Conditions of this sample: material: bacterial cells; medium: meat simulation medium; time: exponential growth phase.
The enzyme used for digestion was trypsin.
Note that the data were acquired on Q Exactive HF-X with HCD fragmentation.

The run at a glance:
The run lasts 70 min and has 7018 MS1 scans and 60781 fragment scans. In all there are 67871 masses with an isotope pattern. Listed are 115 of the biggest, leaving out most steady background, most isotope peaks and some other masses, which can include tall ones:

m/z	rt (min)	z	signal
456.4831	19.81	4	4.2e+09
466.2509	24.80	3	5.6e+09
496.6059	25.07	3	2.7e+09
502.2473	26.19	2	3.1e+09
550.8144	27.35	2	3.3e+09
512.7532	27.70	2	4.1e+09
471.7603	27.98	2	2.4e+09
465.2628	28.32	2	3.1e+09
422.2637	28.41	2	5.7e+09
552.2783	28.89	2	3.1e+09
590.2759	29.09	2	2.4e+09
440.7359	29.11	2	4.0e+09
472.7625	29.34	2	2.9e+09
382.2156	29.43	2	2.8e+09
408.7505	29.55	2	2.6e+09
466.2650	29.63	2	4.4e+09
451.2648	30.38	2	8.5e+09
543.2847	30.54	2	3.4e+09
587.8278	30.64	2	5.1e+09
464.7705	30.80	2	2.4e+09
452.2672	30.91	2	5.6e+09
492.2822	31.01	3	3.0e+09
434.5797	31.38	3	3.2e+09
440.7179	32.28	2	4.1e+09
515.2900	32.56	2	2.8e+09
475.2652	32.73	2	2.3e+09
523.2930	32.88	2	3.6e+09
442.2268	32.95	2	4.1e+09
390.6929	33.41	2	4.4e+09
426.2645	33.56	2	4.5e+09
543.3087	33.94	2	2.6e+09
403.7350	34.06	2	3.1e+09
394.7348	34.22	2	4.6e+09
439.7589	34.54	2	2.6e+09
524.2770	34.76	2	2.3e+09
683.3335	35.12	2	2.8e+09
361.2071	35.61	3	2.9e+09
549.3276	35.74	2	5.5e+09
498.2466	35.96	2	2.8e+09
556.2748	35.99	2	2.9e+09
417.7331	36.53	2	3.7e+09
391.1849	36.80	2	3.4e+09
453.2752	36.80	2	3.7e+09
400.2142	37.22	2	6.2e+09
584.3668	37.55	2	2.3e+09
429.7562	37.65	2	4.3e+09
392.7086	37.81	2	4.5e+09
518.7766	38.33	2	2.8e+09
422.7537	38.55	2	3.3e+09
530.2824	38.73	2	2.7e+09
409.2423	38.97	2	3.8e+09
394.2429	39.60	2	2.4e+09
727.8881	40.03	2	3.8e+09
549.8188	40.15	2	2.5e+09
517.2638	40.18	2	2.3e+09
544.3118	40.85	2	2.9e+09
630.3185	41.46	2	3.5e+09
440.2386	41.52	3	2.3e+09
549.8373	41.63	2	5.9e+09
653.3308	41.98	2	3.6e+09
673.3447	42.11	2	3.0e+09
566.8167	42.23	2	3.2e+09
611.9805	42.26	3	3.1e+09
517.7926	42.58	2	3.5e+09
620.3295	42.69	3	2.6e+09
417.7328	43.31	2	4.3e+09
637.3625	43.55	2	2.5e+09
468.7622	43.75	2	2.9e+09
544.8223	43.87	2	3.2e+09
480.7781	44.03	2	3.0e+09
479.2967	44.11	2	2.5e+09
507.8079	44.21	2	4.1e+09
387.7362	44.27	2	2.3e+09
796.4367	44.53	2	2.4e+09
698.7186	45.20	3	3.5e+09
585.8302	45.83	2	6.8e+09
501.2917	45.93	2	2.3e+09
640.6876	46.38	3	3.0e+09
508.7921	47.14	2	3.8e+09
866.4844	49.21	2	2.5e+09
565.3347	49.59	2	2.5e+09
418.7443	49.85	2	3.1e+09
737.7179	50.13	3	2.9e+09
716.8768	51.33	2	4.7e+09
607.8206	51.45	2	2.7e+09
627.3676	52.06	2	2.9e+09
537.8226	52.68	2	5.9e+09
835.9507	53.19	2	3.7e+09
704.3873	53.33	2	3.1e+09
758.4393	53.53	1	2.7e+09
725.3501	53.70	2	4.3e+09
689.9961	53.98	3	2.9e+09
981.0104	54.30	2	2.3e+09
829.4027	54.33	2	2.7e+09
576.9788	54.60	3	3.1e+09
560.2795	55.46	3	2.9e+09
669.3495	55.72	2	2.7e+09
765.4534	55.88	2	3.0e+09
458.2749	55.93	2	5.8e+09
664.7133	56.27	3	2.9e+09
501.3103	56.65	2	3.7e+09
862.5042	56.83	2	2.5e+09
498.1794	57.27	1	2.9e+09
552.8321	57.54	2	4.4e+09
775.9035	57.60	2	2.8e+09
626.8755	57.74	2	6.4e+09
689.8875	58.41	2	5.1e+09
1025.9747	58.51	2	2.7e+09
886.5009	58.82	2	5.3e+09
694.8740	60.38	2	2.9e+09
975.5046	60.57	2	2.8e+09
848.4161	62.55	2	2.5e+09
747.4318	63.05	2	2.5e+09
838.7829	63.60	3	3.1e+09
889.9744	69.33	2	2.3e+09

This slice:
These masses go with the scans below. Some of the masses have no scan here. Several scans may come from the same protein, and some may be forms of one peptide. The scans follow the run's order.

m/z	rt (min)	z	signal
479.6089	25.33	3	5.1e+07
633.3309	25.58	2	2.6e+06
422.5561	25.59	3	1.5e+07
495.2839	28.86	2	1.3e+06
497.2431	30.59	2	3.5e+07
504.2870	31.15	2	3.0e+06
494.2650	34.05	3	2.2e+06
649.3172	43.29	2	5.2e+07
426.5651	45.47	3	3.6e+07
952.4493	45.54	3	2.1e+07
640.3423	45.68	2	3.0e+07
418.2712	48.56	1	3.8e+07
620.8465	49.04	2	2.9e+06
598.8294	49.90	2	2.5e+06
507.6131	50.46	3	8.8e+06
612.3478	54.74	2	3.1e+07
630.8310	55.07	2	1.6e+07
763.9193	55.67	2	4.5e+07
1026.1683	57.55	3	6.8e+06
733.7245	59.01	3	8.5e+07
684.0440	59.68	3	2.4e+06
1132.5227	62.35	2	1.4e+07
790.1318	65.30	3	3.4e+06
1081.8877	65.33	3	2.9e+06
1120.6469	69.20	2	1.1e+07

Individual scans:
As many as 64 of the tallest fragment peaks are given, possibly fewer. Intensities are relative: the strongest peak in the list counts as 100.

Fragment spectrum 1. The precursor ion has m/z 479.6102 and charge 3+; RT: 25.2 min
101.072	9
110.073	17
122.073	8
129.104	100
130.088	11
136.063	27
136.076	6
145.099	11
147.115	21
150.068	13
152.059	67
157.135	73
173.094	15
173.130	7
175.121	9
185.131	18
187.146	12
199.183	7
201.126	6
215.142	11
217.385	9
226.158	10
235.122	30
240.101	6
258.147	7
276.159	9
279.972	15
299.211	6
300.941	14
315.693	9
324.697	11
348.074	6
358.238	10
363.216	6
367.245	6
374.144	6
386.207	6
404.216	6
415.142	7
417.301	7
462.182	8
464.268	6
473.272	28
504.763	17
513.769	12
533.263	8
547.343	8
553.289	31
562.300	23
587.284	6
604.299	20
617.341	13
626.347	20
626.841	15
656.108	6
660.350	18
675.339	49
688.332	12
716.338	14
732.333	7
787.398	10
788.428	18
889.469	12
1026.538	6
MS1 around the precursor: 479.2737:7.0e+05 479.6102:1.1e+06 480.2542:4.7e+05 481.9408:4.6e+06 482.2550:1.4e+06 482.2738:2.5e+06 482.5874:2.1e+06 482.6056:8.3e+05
Proposed sequence: ALKPHTLAAEQEK isolated at M+1 [near certain]
Protein: Oligopeptidase F (pepF, A0AB35FY78)
Annotation: 147.115 y1; 276.159 y2; 404.216 y3; 533.263 y4; 604.299 y5; 675.339 y6; 788.428 y7; 889.469 y8; 1026.538 y9; 513.769 y9 2+; 562.300 y10 2+; 626.347 y11 2+; 185.131 b2; 547.343 b5; 324.697 b6 2+; 129.104 y1-H2O; 130.088 y1-NH3; 258.147 y2-H2O; 386.207 y3-H2O; 587.284 y5-NH3; 504.763 y9-H2O 2+; 553.289 y10-H2O 2+; 617.341 y11-H2O 2+; 315.693 b6-H2O 2+; 157.135 a2; 473.272 prec-H2O 3+; 187.146 internal TL-CO; 215.142 internal TL; 226.158 internal KP; 235.122 internal PH; 363.216 internal KPH; 464.268 internal KPHT; 101.072 immonium Q; 110.073 immonium H

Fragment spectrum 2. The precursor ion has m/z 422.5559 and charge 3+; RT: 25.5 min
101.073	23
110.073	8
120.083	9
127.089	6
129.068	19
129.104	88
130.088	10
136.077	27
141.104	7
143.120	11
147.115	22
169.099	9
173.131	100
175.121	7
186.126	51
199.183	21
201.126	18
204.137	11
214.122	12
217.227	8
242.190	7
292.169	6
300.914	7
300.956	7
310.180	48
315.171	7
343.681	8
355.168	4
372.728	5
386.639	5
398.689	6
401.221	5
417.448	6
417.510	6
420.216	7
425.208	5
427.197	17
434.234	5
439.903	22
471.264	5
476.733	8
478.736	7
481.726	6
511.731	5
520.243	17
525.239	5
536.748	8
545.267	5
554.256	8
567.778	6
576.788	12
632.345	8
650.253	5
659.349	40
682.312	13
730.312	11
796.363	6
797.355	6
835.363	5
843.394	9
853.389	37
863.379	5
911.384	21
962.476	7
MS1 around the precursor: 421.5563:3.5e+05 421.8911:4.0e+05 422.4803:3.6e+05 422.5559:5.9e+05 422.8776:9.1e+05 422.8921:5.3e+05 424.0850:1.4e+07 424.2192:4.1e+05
Proposed sequence: IIKNDGAEDYK [near certain]
Protein: Oligopeptidase F (pepF, A0AB35FY78)
Annotation: 147.115 y1; 310.180 y2; 425.208 y3; 554.256 y4; 682.312 y6; 911.384 y8; 520.243 y9 2+; 576.788 y10 2+; 129.104 y1-H2O; 130.088 y1-NH3; 292.169 y2-H2O; 511.731 y9-NH3 2+; 567.778 y10-H2O 2+; 199.183 a2; 471.264 internal IKND; 136.077 immonium Y

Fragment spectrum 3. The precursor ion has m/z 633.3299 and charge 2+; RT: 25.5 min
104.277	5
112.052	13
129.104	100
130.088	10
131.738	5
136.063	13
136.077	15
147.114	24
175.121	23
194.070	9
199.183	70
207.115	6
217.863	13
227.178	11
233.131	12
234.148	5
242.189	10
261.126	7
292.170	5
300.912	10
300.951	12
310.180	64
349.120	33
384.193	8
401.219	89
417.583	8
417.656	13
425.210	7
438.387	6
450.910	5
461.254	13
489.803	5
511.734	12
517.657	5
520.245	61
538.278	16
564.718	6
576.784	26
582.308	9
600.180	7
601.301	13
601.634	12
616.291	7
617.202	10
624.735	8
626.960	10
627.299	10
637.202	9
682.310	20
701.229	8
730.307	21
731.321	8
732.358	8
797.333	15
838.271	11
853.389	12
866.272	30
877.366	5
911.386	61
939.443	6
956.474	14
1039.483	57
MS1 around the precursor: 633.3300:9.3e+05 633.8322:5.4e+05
Same neutral mass as scan 2, in a different charge state and at about the same time. Recurring here: that scan's y1, y2, y3, y6, y8, y9 2+ and y10 2+.
Proposed sequence: IIKNDGAEDYK [near certain]
Protein: Oligopeptidase F (pepF, A0AB35FY78)
Annotation: 147.114 y1; 310.180 y2; 425.210 y3; 682.310 y6; 797.333 y7; 911.386 y8; 1039.483 y9; 520.245 y9 2+; 576.784 y10 2+; 227.178 b2; 956.474 b9; 129.104 y1-H2O; 130.088 y1-NH3; 292.170 y2-H2O; 511.734 y9-NH3 2+; 939.443 b9-NH3; 199.183 a2; 242.189 internal IK; 136.077 immonium Y

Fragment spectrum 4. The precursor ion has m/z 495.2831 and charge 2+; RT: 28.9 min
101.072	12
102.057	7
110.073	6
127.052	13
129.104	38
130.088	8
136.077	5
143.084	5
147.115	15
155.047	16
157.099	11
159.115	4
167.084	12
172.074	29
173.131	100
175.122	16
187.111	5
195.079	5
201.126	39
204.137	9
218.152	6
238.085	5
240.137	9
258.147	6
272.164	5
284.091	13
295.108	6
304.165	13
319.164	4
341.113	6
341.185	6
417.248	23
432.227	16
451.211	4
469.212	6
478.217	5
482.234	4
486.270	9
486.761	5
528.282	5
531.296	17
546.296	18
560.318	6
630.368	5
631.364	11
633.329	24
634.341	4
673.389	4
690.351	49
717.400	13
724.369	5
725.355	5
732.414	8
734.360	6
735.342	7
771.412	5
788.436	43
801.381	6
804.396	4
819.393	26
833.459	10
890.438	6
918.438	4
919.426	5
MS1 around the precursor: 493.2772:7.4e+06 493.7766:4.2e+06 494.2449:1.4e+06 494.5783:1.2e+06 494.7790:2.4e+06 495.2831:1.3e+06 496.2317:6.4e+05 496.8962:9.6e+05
Proposed sequence: TVASVVGNNK isolated at M+1 [near certain]
Protein: C40 family peptidase (KII88_08905, A0AB35G0Z2)
Annotation: 147.115 y1; 432.227 y4; 531.296 y5; 630.368 y6; 717.400 y7; 788.436 y8; 201.126 b2; 272.164 b3; 129.104 y1-H2O; 130.088 y1-NH3; 771.412 y8-NH3; 341.185 b4-H2O; 173.131 a2; 486.270 prec-NH3 2+; 240.137 internal VAS-H2O; 258.147 internal VAS

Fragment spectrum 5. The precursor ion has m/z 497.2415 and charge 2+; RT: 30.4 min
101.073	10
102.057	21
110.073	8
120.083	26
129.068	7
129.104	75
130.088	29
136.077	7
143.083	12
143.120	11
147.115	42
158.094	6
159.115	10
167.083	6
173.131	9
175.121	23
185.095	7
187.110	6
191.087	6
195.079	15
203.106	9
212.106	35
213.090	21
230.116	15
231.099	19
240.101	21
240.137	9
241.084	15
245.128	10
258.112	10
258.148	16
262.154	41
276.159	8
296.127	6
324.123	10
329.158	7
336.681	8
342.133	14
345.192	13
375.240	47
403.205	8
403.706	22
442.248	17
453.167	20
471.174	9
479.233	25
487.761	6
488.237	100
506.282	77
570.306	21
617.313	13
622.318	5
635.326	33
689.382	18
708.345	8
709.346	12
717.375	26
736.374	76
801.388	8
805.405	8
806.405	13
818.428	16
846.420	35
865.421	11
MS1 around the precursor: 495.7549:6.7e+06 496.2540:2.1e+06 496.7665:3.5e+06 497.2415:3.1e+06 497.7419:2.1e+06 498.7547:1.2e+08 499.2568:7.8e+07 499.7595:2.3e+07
Proposed sequence: QETEMLSR [near certain]
Protein: Oligopeptidase F (pepF, A0AB35FY78)
Annotation: 175.121 y1; 262.154 y2; 375.240 y3; 506.282 y4; 635.326 y5; 736.374 y6; 865.421 y7; 258.112 b2; 158.094 y1-NH3; 245.128 y2-NH3; 617.313 y5-H2O; 240.101 b2-H2O; 241.084 b2-NH3; 342.133 b3-NH3; 471.174 b4-NH3; 101.073 a1; 230.116 a2; 488.237 prec-H2O 2+; 203.106 internal ET-CO; 213.090 internal ET-H2O; 231.099 internal ET; 102.057 immonium E

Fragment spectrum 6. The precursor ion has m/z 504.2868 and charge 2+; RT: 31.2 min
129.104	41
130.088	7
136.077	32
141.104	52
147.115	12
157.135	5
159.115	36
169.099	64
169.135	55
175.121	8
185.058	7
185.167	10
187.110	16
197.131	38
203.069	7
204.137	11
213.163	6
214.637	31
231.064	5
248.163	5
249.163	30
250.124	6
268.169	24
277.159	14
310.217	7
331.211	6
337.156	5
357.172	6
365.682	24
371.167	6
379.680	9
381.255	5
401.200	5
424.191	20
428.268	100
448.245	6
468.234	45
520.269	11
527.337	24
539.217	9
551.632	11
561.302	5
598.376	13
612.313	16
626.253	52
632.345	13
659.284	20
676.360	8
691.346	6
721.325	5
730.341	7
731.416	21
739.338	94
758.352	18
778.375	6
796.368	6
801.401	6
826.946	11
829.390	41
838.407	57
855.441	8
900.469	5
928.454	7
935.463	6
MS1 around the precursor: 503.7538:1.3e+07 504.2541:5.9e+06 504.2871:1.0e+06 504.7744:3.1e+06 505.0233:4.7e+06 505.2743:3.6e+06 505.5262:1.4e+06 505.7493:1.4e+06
Proposed sequence: YLVANATQK [very likely]
Protein: C40 family peptidase (KII88_08905, A0AB35G0Z2)
Annotation: 147.115 y1; 731.416 y7; 277.159 b2; 561.302 b5; 632.345 b6; 129.104 y1-H2O; 130.088 y1-NH3; 249.163 a2; 136.077 immonium Y

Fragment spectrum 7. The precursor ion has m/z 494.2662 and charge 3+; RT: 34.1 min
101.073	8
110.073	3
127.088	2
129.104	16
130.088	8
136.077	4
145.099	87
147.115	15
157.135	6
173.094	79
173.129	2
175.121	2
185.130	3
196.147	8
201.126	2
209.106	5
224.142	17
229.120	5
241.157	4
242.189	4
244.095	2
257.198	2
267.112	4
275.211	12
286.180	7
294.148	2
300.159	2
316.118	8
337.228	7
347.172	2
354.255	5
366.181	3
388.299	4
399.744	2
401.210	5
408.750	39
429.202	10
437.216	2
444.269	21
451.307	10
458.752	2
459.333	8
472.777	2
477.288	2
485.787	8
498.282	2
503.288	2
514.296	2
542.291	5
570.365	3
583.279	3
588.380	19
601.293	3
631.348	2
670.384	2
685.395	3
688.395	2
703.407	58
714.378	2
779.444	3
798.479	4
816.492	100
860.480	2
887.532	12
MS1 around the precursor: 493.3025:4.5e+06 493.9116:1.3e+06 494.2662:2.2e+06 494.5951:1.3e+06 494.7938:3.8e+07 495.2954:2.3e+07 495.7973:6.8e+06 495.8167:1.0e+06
Proposed sequence: no reliable match

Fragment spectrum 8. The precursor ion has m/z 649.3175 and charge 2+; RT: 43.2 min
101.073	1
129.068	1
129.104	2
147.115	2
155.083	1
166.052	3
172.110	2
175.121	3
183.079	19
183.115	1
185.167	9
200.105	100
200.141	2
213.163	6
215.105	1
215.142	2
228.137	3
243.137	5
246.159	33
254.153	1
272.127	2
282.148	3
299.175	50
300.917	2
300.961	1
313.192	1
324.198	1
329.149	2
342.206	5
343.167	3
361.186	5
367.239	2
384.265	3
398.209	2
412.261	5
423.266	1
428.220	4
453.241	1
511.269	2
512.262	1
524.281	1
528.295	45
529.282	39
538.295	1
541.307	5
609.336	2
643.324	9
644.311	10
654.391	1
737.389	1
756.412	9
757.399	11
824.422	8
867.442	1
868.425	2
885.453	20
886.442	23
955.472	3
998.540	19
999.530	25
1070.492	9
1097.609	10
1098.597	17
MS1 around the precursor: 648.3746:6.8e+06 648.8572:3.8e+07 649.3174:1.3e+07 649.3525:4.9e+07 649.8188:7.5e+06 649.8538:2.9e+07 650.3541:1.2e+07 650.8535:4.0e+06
Proposed sequence: AGVDMSQADYLK [very likely]
Protein: Oligopeptidase F (pepF, A0AB35FY78)
Annotation: 147.115 y1; 423.266 y3; 538.295 y4; 609.336 y5; 737.389 y6; 824.422 y7; 955.472 y8; 1070.492 y9; 129.068 b2; 228.137 b3; 343.167 b4; 129.104 y1-H2O; 101.073 a2; 200.141 a3
Probably co-isolated: AQVIEIDPANAR (2+, m/z 648.86): 175.121 y1; 200.105 b2; 246.159 y2; 299.175 b3; 412.261 b4; 528.295 y5; 541.307 b5; 643.324 y6; 654.391 b6; 756.412 y7; 885.453 y8; 998.540 y9; 1097.609 y10

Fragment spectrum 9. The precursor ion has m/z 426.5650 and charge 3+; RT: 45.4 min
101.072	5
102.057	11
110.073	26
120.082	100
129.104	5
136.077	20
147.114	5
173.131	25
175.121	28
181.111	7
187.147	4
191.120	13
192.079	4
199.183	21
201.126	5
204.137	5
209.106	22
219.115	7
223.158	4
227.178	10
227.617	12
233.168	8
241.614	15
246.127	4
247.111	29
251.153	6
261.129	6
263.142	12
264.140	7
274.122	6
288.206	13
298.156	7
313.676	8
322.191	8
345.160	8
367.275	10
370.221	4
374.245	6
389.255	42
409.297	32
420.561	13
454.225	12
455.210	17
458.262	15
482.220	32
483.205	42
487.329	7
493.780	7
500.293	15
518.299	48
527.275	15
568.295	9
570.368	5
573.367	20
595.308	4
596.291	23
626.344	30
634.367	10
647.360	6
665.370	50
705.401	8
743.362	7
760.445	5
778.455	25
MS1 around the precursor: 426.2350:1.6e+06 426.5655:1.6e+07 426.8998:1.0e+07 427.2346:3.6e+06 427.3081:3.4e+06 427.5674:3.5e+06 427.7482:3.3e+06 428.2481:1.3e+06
Proposed sequence: QYAHLFETLR [near certain]
Protein: Oligopeptidase F (pepF, A0AB35FY78)
Annotation: 175.121 y1; 288.206 y2; 389.255 y3; 518.299 y4; 665.370 y5; 778.455 y6; 458.262 y7 2+; 493.780 y8 2+; 500.293 y4-H2O; 647.360 y5-H2O; 760.445 y6-H2O; 274.122 b2-H2O; 345.160 b3-H2O; 482.220 b4-H2O; 483.205 b4-NH3; 241.614 b4-H2O 2+; 595.308 b5-H2O; 596.291 b5-NH3; 298.156 b5-H2O 2+; 743.362 b6-NH3; 101.072 a1; 264.140 a2; 420.561 prec-H2O 3+; 181.111 internal AH-CO; 209.106 internal AH; 223.158 internal HL-CO; 251.153 internal HL; 322.191 internal AHL; 102.057 immonium E; 110.073 immonium H; 120.082 immonium F; 136.077 immonium Y
Probably co-isolated: FAM(ox)IGLGK (2+, m/z 426.74): 147.114 y1; 204.137 y2; 219.115 b2; 374.245 y4; 487.329 y5; 634.367 y6; 705.401 y7

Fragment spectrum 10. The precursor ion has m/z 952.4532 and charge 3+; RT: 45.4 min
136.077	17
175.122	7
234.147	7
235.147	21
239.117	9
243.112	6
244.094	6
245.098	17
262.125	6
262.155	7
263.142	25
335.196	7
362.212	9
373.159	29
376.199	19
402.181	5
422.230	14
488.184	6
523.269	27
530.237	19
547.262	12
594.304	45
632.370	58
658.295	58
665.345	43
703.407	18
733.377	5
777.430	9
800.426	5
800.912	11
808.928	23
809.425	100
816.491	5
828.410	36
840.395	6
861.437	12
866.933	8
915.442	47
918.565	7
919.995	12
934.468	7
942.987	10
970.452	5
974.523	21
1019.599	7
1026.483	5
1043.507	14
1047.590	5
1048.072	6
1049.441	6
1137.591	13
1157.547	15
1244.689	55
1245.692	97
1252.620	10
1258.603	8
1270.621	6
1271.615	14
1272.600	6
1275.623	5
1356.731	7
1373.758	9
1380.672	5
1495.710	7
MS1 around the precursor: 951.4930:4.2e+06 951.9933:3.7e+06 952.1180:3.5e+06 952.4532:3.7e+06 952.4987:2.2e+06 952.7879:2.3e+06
Proposed sequence: VYVYAHQIYDQDTTNQSYAAFNSR isolated at M+1 [near certain]
Protein: Oligopeptidase F (pepF, A0AB35FY78)
Annotation: 175.122 y1; 262.155 y2; 376.199 y3; 523.269 y4; 594.304 y5; 665.345 y6; 828.410 y7; 915.442 y8; 1043.507 y9; 1157.547 y10; 1258.603 y11; 263.142 b2; 362.212 b3; 733.377 b6; 861.437 b7; 974.523 b8; 1137.591 b9; 1252.620 b10; 1380.672 b11; 1495.710 b12; 970.452 b16 2+; 1026.483 y9-NH3; 840.395 b14-H2O 2+; 235.147 a2; 136.077 immonium Y

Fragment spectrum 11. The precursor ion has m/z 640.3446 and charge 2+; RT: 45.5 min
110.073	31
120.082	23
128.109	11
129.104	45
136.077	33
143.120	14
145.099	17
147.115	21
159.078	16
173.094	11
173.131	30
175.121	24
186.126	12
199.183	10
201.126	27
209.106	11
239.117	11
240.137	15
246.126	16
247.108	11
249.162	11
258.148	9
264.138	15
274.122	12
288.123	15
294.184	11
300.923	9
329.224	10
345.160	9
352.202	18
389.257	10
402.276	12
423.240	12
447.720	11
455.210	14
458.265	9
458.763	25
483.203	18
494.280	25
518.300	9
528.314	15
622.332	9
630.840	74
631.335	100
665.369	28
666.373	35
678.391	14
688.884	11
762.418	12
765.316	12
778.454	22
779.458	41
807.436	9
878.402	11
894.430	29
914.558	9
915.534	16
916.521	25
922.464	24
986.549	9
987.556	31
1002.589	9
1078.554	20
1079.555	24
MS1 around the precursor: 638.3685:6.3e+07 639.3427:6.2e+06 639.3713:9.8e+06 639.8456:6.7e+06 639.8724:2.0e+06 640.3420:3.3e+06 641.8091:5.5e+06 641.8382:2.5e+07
Proposed sequence: QYAHLFETLR isolated at M+2 [near certain]
Protein: Oligopeptidase F (pepF, A0AB35FY78)
Annotation: 175.121 y1; 389.257 y3; 518.300 y4; 665.369 y5; 778.454 y6; 458.265 y7 2+; 986.549 y8; 274.122 b2-H2O; 345.160 b3-H2O; 483.203 b4-NH3; 264.138 a2; 110.073 immonium H; 120.082 immonium F; 136.077 immonium Y; 458.763 y7 2+ 13C; 666.373 y5 13C; 779.458 y6 13C; 987.556 y8 13C

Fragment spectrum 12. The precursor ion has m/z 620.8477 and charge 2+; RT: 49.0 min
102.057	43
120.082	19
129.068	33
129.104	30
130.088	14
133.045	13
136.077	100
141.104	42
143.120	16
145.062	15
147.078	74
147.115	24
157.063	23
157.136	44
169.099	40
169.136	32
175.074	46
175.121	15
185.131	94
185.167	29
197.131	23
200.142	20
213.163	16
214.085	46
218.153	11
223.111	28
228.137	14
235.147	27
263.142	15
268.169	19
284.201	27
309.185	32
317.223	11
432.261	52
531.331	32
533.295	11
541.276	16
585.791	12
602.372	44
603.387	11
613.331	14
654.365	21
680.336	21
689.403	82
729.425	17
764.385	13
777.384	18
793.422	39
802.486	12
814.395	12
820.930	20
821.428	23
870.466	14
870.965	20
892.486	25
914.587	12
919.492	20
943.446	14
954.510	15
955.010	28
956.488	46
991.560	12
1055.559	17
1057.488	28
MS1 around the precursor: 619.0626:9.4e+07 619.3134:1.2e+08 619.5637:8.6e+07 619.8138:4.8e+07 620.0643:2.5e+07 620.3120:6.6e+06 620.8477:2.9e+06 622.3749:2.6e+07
Proposed sequence: LAVYLM(ox)TDGLK isolated at M+1 [near certain]
Protein: Oligopeptidase F (pepF, A0AB35FY78)
Annotation: 147.115 y1; 317.223 y3; 533.295 y5; 680.336 y6; 793.422 y7; 956.488 y8; 1055.559 y9; 185.131 b2; 284.201 b3; 129.104 y1-H2O; 130.088 y1-NH3; 729.425 y7-CH4SO; 892.486 y8-CH4SO; 991.560 y9-CH4SO; 157.136 a2; 136.077 immonium Y

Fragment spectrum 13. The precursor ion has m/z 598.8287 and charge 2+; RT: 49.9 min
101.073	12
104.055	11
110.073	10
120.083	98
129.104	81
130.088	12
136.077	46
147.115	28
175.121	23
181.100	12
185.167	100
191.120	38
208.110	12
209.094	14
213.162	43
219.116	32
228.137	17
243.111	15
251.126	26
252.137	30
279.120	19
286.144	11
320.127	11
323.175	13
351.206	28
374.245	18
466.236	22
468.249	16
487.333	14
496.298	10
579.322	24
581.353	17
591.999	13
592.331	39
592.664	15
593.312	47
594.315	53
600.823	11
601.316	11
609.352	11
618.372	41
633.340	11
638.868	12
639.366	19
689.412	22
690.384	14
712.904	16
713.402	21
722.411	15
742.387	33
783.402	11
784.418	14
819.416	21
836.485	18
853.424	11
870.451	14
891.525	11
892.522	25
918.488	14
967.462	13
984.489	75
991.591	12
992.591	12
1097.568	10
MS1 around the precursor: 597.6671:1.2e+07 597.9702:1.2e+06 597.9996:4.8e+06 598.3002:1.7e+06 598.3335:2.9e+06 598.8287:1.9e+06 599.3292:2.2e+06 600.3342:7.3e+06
Proposed sequence: VLNQYLDGFK [near certain]
Protein: Oligopeptidase F (pepF, A0AB35FY78)
Annotation: 147.115 y1; 351.206 y3; 466.236 y4; 579.322 y5; 742.387 y6; 870.451 y7; 984.489 y8; 1097.568 y9; 213.162 b2; 129.104 y1-H2O; 130.088 y1-NH3; 853.424 y7-NH3; 967.462 y8-NH3; 713.402 b6-H2O; 185.167 a2; 286.144 internal LDG; 320.127 internal DGF; 101.073 immonium Q; 120.083 immonium F; 136.077 immonium Y

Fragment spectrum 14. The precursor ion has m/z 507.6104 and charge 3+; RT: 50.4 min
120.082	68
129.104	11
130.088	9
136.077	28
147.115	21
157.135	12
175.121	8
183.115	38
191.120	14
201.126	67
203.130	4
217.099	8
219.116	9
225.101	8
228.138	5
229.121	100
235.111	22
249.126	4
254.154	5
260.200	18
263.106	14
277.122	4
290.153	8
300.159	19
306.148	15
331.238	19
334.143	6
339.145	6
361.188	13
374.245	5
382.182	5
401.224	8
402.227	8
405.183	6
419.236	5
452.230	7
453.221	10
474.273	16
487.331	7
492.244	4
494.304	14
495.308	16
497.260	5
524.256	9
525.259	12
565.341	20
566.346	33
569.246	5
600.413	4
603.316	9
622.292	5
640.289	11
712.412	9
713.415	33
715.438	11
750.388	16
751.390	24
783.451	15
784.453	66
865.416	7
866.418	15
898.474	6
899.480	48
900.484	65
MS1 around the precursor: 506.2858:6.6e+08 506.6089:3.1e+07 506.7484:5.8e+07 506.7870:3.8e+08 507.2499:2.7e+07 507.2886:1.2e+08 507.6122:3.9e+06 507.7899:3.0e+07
Proposed sequence: unassigned

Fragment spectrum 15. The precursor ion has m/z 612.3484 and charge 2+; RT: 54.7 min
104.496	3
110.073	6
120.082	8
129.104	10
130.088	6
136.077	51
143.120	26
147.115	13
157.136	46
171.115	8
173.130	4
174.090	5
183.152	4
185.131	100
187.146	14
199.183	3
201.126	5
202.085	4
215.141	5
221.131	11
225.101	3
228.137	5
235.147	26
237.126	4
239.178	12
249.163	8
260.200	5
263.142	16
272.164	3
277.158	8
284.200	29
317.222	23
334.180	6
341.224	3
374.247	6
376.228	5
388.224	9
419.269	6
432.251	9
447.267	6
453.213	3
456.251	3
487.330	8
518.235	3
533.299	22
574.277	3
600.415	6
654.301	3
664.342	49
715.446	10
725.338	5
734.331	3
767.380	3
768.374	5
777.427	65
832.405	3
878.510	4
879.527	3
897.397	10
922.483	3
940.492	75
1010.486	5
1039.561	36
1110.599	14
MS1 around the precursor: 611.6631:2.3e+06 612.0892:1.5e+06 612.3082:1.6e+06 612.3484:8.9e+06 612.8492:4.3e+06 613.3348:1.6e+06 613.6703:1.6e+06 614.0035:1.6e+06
Proposed sequence: LAVYLMTDGLK [near certain]
Protein: Oligopeptidase F (pepF, A0AB35FY78)
Annotation: 147.115 y1; 260.200 y2; 317.222 y3; 432.251 y4; 533.299 y5; 664.342 y6; 777.427 y7; 940.492 y8; 1039.561 y9; 1110.599 y10; 185.131 b2; 284.200 b3; 447.267 b4; 129.104 y1-H2O; 130.088 y1-NH3; 922.483 y8-H2O; 157.136 a2; 419.269 a4; 143.120 internal AV-CO; 171.115 internal AV; 235.147 internal VY-CO; 249.163 internal YL-CO; 263.142 internal VY; 277.158 internal YL; 334.180 internal AVY; 376.228 internal VYL; 136.077 immonium Y

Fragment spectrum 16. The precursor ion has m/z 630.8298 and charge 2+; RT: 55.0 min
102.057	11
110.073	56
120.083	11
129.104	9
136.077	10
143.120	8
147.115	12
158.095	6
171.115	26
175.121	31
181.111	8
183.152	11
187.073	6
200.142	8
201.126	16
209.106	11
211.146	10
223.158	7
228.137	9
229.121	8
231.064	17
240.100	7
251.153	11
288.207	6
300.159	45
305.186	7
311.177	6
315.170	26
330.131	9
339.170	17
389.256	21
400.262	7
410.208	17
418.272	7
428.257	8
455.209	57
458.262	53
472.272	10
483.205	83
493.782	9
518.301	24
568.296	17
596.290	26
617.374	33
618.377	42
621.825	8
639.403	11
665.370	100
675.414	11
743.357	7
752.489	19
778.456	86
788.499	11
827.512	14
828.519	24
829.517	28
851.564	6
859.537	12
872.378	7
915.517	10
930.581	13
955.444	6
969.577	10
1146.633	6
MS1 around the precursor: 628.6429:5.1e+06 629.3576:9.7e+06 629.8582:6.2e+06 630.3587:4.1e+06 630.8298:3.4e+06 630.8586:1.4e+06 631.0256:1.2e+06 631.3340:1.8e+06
Relative to scan 9, the neutral mass is about 17.03 Da lighter. Shared peaks include scan 9's y1, y2, y3, y4, y5, y6, y7 2+ and y8 2+.
Proposed sequence: (pyro)-QYAHLFETLR [near certain]
Protein: Oligopeptidase F (pepF, A0AB35FY78)
Annotation: 175.121 y1; 288.207 y2; 389.256 y3; 518.301 y4; 665.370 y5; 778.456 y6; 915.517 y7; 458.262 y7 2+; 493.782 y8 2+; 483.205 b4; 596.290 b5; 743.357 b6; 158.095 y1-NH3; 955.444 b8-H2O; 455.209 a4; 568.296 a5; 621.825 prec-H2O 2+; 181.111 internal AH-CO; 209.106 internal AH; 223.158 internal HL-CO; 251.153 internal HL; 102.057 immonium E; 110.073 immonium H; 120.083 immonium F; 136.077 immonium Y

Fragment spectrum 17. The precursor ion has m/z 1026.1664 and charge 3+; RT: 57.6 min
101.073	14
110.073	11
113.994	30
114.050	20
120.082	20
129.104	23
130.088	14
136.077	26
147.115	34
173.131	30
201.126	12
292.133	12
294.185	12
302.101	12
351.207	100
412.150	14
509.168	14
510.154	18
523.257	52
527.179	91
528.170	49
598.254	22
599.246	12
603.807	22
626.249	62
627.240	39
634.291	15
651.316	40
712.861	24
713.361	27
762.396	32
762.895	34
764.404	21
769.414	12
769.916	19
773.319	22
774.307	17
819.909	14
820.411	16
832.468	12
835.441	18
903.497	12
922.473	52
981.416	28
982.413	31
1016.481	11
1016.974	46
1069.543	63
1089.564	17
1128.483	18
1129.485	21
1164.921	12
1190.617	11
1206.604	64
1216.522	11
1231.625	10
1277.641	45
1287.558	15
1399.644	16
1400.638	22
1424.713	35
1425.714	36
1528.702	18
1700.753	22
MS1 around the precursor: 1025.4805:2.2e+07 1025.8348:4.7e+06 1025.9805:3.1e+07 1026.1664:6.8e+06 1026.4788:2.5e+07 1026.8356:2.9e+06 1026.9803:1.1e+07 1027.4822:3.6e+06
Proposed sequence: IPHFYYNYYVYQYATGEAAATTLAER isolated at M+1 [long shot]; alternatively IPHFYYN(deam)YYVYQYATGEAAATTLAER [long shot]; alternatively IPHFYYNYYVYQ(deam)YATGEAAATTLAER [long shot]
Protein: Oligopeptidase F (pepF, A0AB35FY78), if the peptide is right
Annotation, taking the likeliest candidate: 903.497 y9; 1089.564 y11; 1190.617 y12; 1424.713 y14; 712.861 y14 2+; 101.073 immonium Q; 110.073 immonium H; 120.082 immonium F; 136.077 immonium Y; 713.361 y14 2+ 13C; 1425.714 y14 13C

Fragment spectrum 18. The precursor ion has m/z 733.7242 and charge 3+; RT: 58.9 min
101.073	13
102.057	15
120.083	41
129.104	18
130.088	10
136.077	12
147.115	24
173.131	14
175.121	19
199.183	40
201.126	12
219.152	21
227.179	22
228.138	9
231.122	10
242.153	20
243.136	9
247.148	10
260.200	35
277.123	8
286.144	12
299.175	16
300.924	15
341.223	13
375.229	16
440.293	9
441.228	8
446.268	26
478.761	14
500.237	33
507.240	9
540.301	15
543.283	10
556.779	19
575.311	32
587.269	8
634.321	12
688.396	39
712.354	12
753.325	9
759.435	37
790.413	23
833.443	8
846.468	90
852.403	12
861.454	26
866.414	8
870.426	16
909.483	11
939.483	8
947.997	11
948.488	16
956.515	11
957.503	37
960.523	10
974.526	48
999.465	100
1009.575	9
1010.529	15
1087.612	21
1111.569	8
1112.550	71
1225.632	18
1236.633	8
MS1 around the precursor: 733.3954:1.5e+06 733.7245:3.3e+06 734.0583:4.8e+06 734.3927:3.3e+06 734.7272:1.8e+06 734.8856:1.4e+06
Proposed sequence: FVGHVGDSAELLQSALEADLK [near certain]
Protein: Oligopeptidase F (pepF, A0AB35FY78)
Annotation: 147.115 y1; 260.200 y2; 375.229 y3; 446.268 y4; 575.311 y5; 688.396 y6; 759.435 y7; 846.468 y8; 974.526 y9; 1087.612 y10; 247.148 b2; 441.228 b4; 540.301 b5; 712.354 b7; 870.426 b9; 999.465 b10; 500.237 b10 2+; 1112.550 b11; 556.779 b11 2+; 1225.632 b12; 129.104 y1-H2O; 130.088 y1-NH3; 956.515 y9-H2O; 957.503 y9-NH3; 478.761 y9-H2O 2+; 852.403 b9-H2O; 219.152 a2; 199.183 internal LL-CO; 227.179 internal LL; 242.153 internal LQ; 243.136 internal EL; 101.073 immonium Q; 102.057 immonium E; 120.083 immonium F

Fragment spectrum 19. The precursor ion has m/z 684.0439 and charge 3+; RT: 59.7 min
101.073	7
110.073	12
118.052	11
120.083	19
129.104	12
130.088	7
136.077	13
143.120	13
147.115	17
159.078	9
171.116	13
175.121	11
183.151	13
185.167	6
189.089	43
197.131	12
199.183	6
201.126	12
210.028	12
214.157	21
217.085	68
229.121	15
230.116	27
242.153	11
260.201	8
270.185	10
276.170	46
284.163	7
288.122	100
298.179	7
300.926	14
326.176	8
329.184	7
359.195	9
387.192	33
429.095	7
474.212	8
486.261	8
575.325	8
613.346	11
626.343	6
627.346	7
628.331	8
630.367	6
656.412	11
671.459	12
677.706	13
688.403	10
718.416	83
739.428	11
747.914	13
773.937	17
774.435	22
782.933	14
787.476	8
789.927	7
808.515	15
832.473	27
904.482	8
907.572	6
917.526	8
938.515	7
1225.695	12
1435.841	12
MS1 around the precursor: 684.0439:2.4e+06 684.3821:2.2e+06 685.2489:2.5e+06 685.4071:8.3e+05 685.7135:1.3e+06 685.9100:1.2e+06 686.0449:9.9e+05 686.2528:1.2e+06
Proposed sequence: none found

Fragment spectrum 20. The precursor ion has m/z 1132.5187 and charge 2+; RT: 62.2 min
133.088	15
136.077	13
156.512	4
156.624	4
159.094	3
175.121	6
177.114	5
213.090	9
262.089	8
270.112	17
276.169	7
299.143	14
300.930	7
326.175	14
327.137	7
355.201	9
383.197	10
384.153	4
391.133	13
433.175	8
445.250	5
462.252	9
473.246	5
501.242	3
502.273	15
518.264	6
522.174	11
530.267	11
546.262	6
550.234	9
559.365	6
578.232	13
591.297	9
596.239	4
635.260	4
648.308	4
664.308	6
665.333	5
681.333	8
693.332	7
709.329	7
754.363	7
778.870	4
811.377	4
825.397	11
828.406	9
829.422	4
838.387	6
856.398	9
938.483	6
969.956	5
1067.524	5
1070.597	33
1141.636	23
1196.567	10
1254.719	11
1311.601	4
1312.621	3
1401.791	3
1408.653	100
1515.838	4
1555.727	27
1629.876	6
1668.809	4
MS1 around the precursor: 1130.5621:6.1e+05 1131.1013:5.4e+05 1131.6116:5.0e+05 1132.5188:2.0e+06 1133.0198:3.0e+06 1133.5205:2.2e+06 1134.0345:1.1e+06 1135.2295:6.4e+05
Proposed sequence: YYGPDLFPDEEIAYEWTR [very likely]
Protein: Oligopeptidase F (pepF, A0AB35FY78)
Annotation: 175.121 y1; 276.169 y2; 462.252 y3; 591.297 y4; 754.363 y5; 825.397 y6; 938.483 y7; 1067.524 y8; 1196.567 y9; 1311.601 y10; 1408.653 y11; 1555.727 y12; 1668.809 y13; 327.137 b2; 596.239 b5; 709.329 b6; 856.398 b7; 578.232 b5-H2O; 838.387 b7-H2O; 299.143 a2; 681.333 a6; 828.406 a7; 213.090 internal PD; 270.112 internal GPD; 326.175 internal PDL; 383.197 internal GPDL; 433.175 internal YGPD; 473.246 internal PDLF; 550.234 internal AYEW; 136.077 immonium Y; 159.094 immonium W

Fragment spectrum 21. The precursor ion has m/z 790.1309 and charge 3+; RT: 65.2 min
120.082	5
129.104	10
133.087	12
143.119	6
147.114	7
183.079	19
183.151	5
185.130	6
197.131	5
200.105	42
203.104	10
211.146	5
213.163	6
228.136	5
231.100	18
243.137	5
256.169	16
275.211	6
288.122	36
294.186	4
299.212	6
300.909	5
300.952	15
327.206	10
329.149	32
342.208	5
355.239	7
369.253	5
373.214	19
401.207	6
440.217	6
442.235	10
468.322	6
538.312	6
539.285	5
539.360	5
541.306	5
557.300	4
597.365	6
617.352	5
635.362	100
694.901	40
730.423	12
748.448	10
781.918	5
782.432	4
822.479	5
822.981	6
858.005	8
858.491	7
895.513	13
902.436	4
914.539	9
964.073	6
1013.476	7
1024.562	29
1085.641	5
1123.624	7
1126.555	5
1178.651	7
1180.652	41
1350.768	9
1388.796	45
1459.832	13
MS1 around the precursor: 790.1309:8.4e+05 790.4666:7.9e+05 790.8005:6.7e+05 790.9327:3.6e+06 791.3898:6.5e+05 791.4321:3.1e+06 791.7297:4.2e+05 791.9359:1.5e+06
Proposed sequence: AQEIVLAALAPLGQDYLDIVKK [near certain]
Protein: Oligopeptidase F (pepF, A0AB35FY78)
Annotation: 147.114 y1; 275.211 y2; 1178.651 y10; 1388.796 y12; 694.901 y12 2+; 1459.832 y13; 730.423 y13 2+; 822.479 y15 2+; 858.005 y16 2+; 914.539 y17 2+; 964.073 y18 2+; 200.105 b2; 329.149 b3; 442.235 b4; 541.306 b5; 129.104 y1-H2O; 183.079 b2-NH3; 256.169 internal LAA; 327.206 internal AALA; 342.208 internal EIV; 355.239 internal VLAA; 369.253 internal LAAL; 822.981 y15 2+ 13C
Probably co-isolated: TEGIGVEFIPPFFK (2+, m/z 790.93): 231.100 b2; 288.122 b3; 294.186 y2; 401.207 b4; 538.312 y4; 557.300 b6; 635.362 y5; 748.448 y6; 895.513 y7; 1024.562 y8; 1123.624 y9; 1180.652 y10; 1350.768 y12

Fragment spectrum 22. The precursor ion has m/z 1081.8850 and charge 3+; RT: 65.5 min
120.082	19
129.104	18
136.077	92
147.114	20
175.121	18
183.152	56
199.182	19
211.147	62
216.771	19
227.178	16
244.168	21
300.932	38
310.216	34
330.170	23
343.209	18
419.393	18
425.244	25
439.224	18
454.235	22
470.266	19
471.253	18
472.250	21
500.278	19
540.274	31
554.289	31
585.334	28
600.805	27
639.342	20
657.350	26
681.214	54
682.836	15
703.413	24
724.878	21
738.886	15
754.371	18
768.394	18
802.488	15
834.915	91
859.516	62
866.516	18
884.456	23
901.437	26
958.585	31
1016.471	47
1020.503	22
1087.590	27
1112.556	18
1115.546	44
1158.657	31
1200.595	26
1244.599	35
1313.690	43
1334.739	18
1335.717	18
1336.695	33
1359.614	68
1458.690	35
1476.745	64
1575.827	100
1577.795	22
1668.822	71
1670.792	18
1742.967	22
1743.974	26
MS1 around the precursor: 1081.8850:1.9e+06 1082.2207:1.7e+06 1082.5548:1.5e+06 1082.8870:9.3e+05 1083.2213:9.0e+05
Proposed sequence: ILGVTDVHSYDLYVPLVDEVDFDVTYEK [near certain]
Protein: Oligopeptidase F (pepF, A0AB35FY78)
Annotation: 147.114 y1; 439.224 y3; 540.274 y4; 639.342 y5; 754.371 y6; 901.437 y7; 1016.471 y8; 1115.546 y9; 1359.614 y11; 1458.690 y12; 1668.822 y14; 834.915 y14 2+; 884.456 y15 2+; 227.178 b2; 1200.595 b11; 600.805 b11 2+; 1313.690 b12; 657.350 b12 2+; 1476.745 b13; 738.886 b13 2+; 1575.827 b14; 129.104 y1-H2O; 199.182 a2; 183.152 internal PL-CO; 211.147 internal PL; 310.216 internal VPL; 425.244 internal PLVD; 554.289 internal PLVDE; 120.082 immonium F; 136.077 immonium Y

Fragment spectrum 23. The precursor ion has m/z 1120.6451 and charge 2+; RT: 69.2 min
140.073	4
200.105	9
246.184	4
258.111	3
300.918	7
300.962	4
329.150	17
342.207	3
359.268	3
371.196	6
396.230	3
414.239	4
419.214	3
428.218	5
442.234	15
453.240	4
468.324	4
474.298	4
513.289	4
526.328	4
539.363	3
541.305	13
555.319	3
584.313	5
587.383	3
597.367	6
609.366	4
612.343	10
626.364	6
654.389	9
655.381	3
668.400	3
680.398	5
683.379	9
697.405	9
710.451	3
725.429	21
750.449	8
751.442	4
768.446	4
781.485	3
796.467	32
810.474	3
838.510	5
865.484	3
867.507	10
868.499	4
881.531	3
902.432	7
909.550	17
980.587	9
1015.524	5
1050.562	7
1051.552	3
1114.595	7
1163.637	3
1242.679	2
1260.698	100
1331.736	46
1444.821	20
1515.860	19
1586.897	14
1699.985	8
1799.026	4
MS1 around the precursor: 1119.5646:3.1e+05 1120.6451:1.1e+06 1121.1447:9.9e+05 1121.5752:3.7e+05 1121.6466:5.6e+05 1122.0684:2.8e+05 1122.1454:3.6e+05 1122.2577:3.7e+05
Compared with scan 21, this peptide measures about 128.10 Da lighter. The peaks in common include that scan's b2, b3, b4 and b5. Moved by the same mass: scan 21's y10 to 1050.562 (y9 here), y12 to 1260.698 (y11 here), y13 to 1331.736 (y12 here).
Proposed sequence: AQEIVLAALAPLGQDYLDIVK [near certain]
Protein: Oligopeptidase F (pepF, A0AB35FY78)
Annotation: 246.184 y2; 359.268 y3; 474.298 y4; 587.383 y5; 750.449 y6; 865.484 y7; 1050.562 y9; 1163.637 y10; 1260.698 y11; 1331.736 y12; 1444.821 y13; 1515.860 y14; 1586.897 y15; 1699.985 y16; 200.105 b2; 329.150 b3; 442.234 b4; 541.305 b5; 654.389 b6; 725.429 b7; 796.467 b8; 909.550 b9; 980.587 b10; 1242.679 y11-H2O; 414.239 a4; 258.111 internal QE; 342.207 internal EIV; 371.196 internal QEI; 396.230 internal PLGQ

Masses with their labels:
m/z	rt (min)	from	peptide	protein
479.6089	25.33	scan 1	ALKPHTLAAEQEK isolated at M+1	pepF
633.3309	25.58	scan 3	IIKNDGAEDYK	pepF
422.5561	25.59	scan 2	IIKNDGAEDYK	pepF
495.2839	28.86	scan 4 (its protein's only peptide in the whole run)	TVASVVGNNK isolated at M+1	C40 family peptidase (A0AB35G0Z2) (rests on one peptide)
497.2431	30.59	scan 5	QETEMLSR	pepF
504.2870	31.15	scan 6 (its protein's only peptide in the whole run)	YLVANATQK	C40 family peptidase (A0AB35G0Z2) (rests on one peptide)
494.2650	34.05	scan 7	no label	-
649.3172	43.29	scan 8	AGVDMSQADYLK	pepF
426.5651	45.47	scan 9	QYAHLFETLR	pepF
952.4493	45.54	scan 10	VYVYAHQIYDQDTTNQSYAAFNSR isolated at M+1	pepF
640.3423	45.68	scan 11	QYAHLFETLR isolated at M+2	pepF
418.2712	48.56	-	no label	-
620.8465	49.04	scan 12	LAVYLM(ox)TDGLK isolated at M+1	pepF
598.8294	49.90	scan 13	VLNQYLDGFK	pepF
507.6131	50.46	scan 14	no label	-
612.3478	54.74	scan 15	LAVYLMTDGLK	pepF
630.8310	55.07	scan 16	(pyro)-QYAHLFETLR	pepF
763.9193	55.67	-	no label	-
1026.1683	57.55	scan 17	IPHFYYNYYVYQYATGEAAATTLAER isolated at M+1 (only a guess)	pepF, if the peptide is right
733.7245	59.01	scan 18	FVGHVGDSAELLQSALEADLK	pepF
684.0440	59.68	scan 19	no label	-
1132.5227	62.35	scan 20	YYGPDLFPDEEIAYEWTR	pepF
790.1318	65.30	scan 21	AQEIVLAALAPLGQDYLDIVKK	pepF
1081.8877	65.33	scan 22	ILGVTDVHSYDLYVPLVDEVDFDVTYEK	pepF
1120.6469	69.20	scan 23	AQEIVLAALAPLGQDYLDIVK	pepF

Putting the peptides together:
- Scans 1, 2, 3, 5, 8, 9, 10, 11, 12, 13, 15, 16, 18, 20, 21, 22 and 23: 13 peptides of Oligopeptidase F (pepF, A0AB35FY78). These scans cover residues 36-64, 72-95, 122-155, 291-340, 442-451, 493-510, 537-547 and 565-576 of its 595 residues. Scan 17 may belong here too.
- Scans 4 and 6: 2 peptides of C40 family peptidase (KII88_08905, A0AB35G0Z2). These scans cover residues 79-87 and 138-147 of its 293 residues.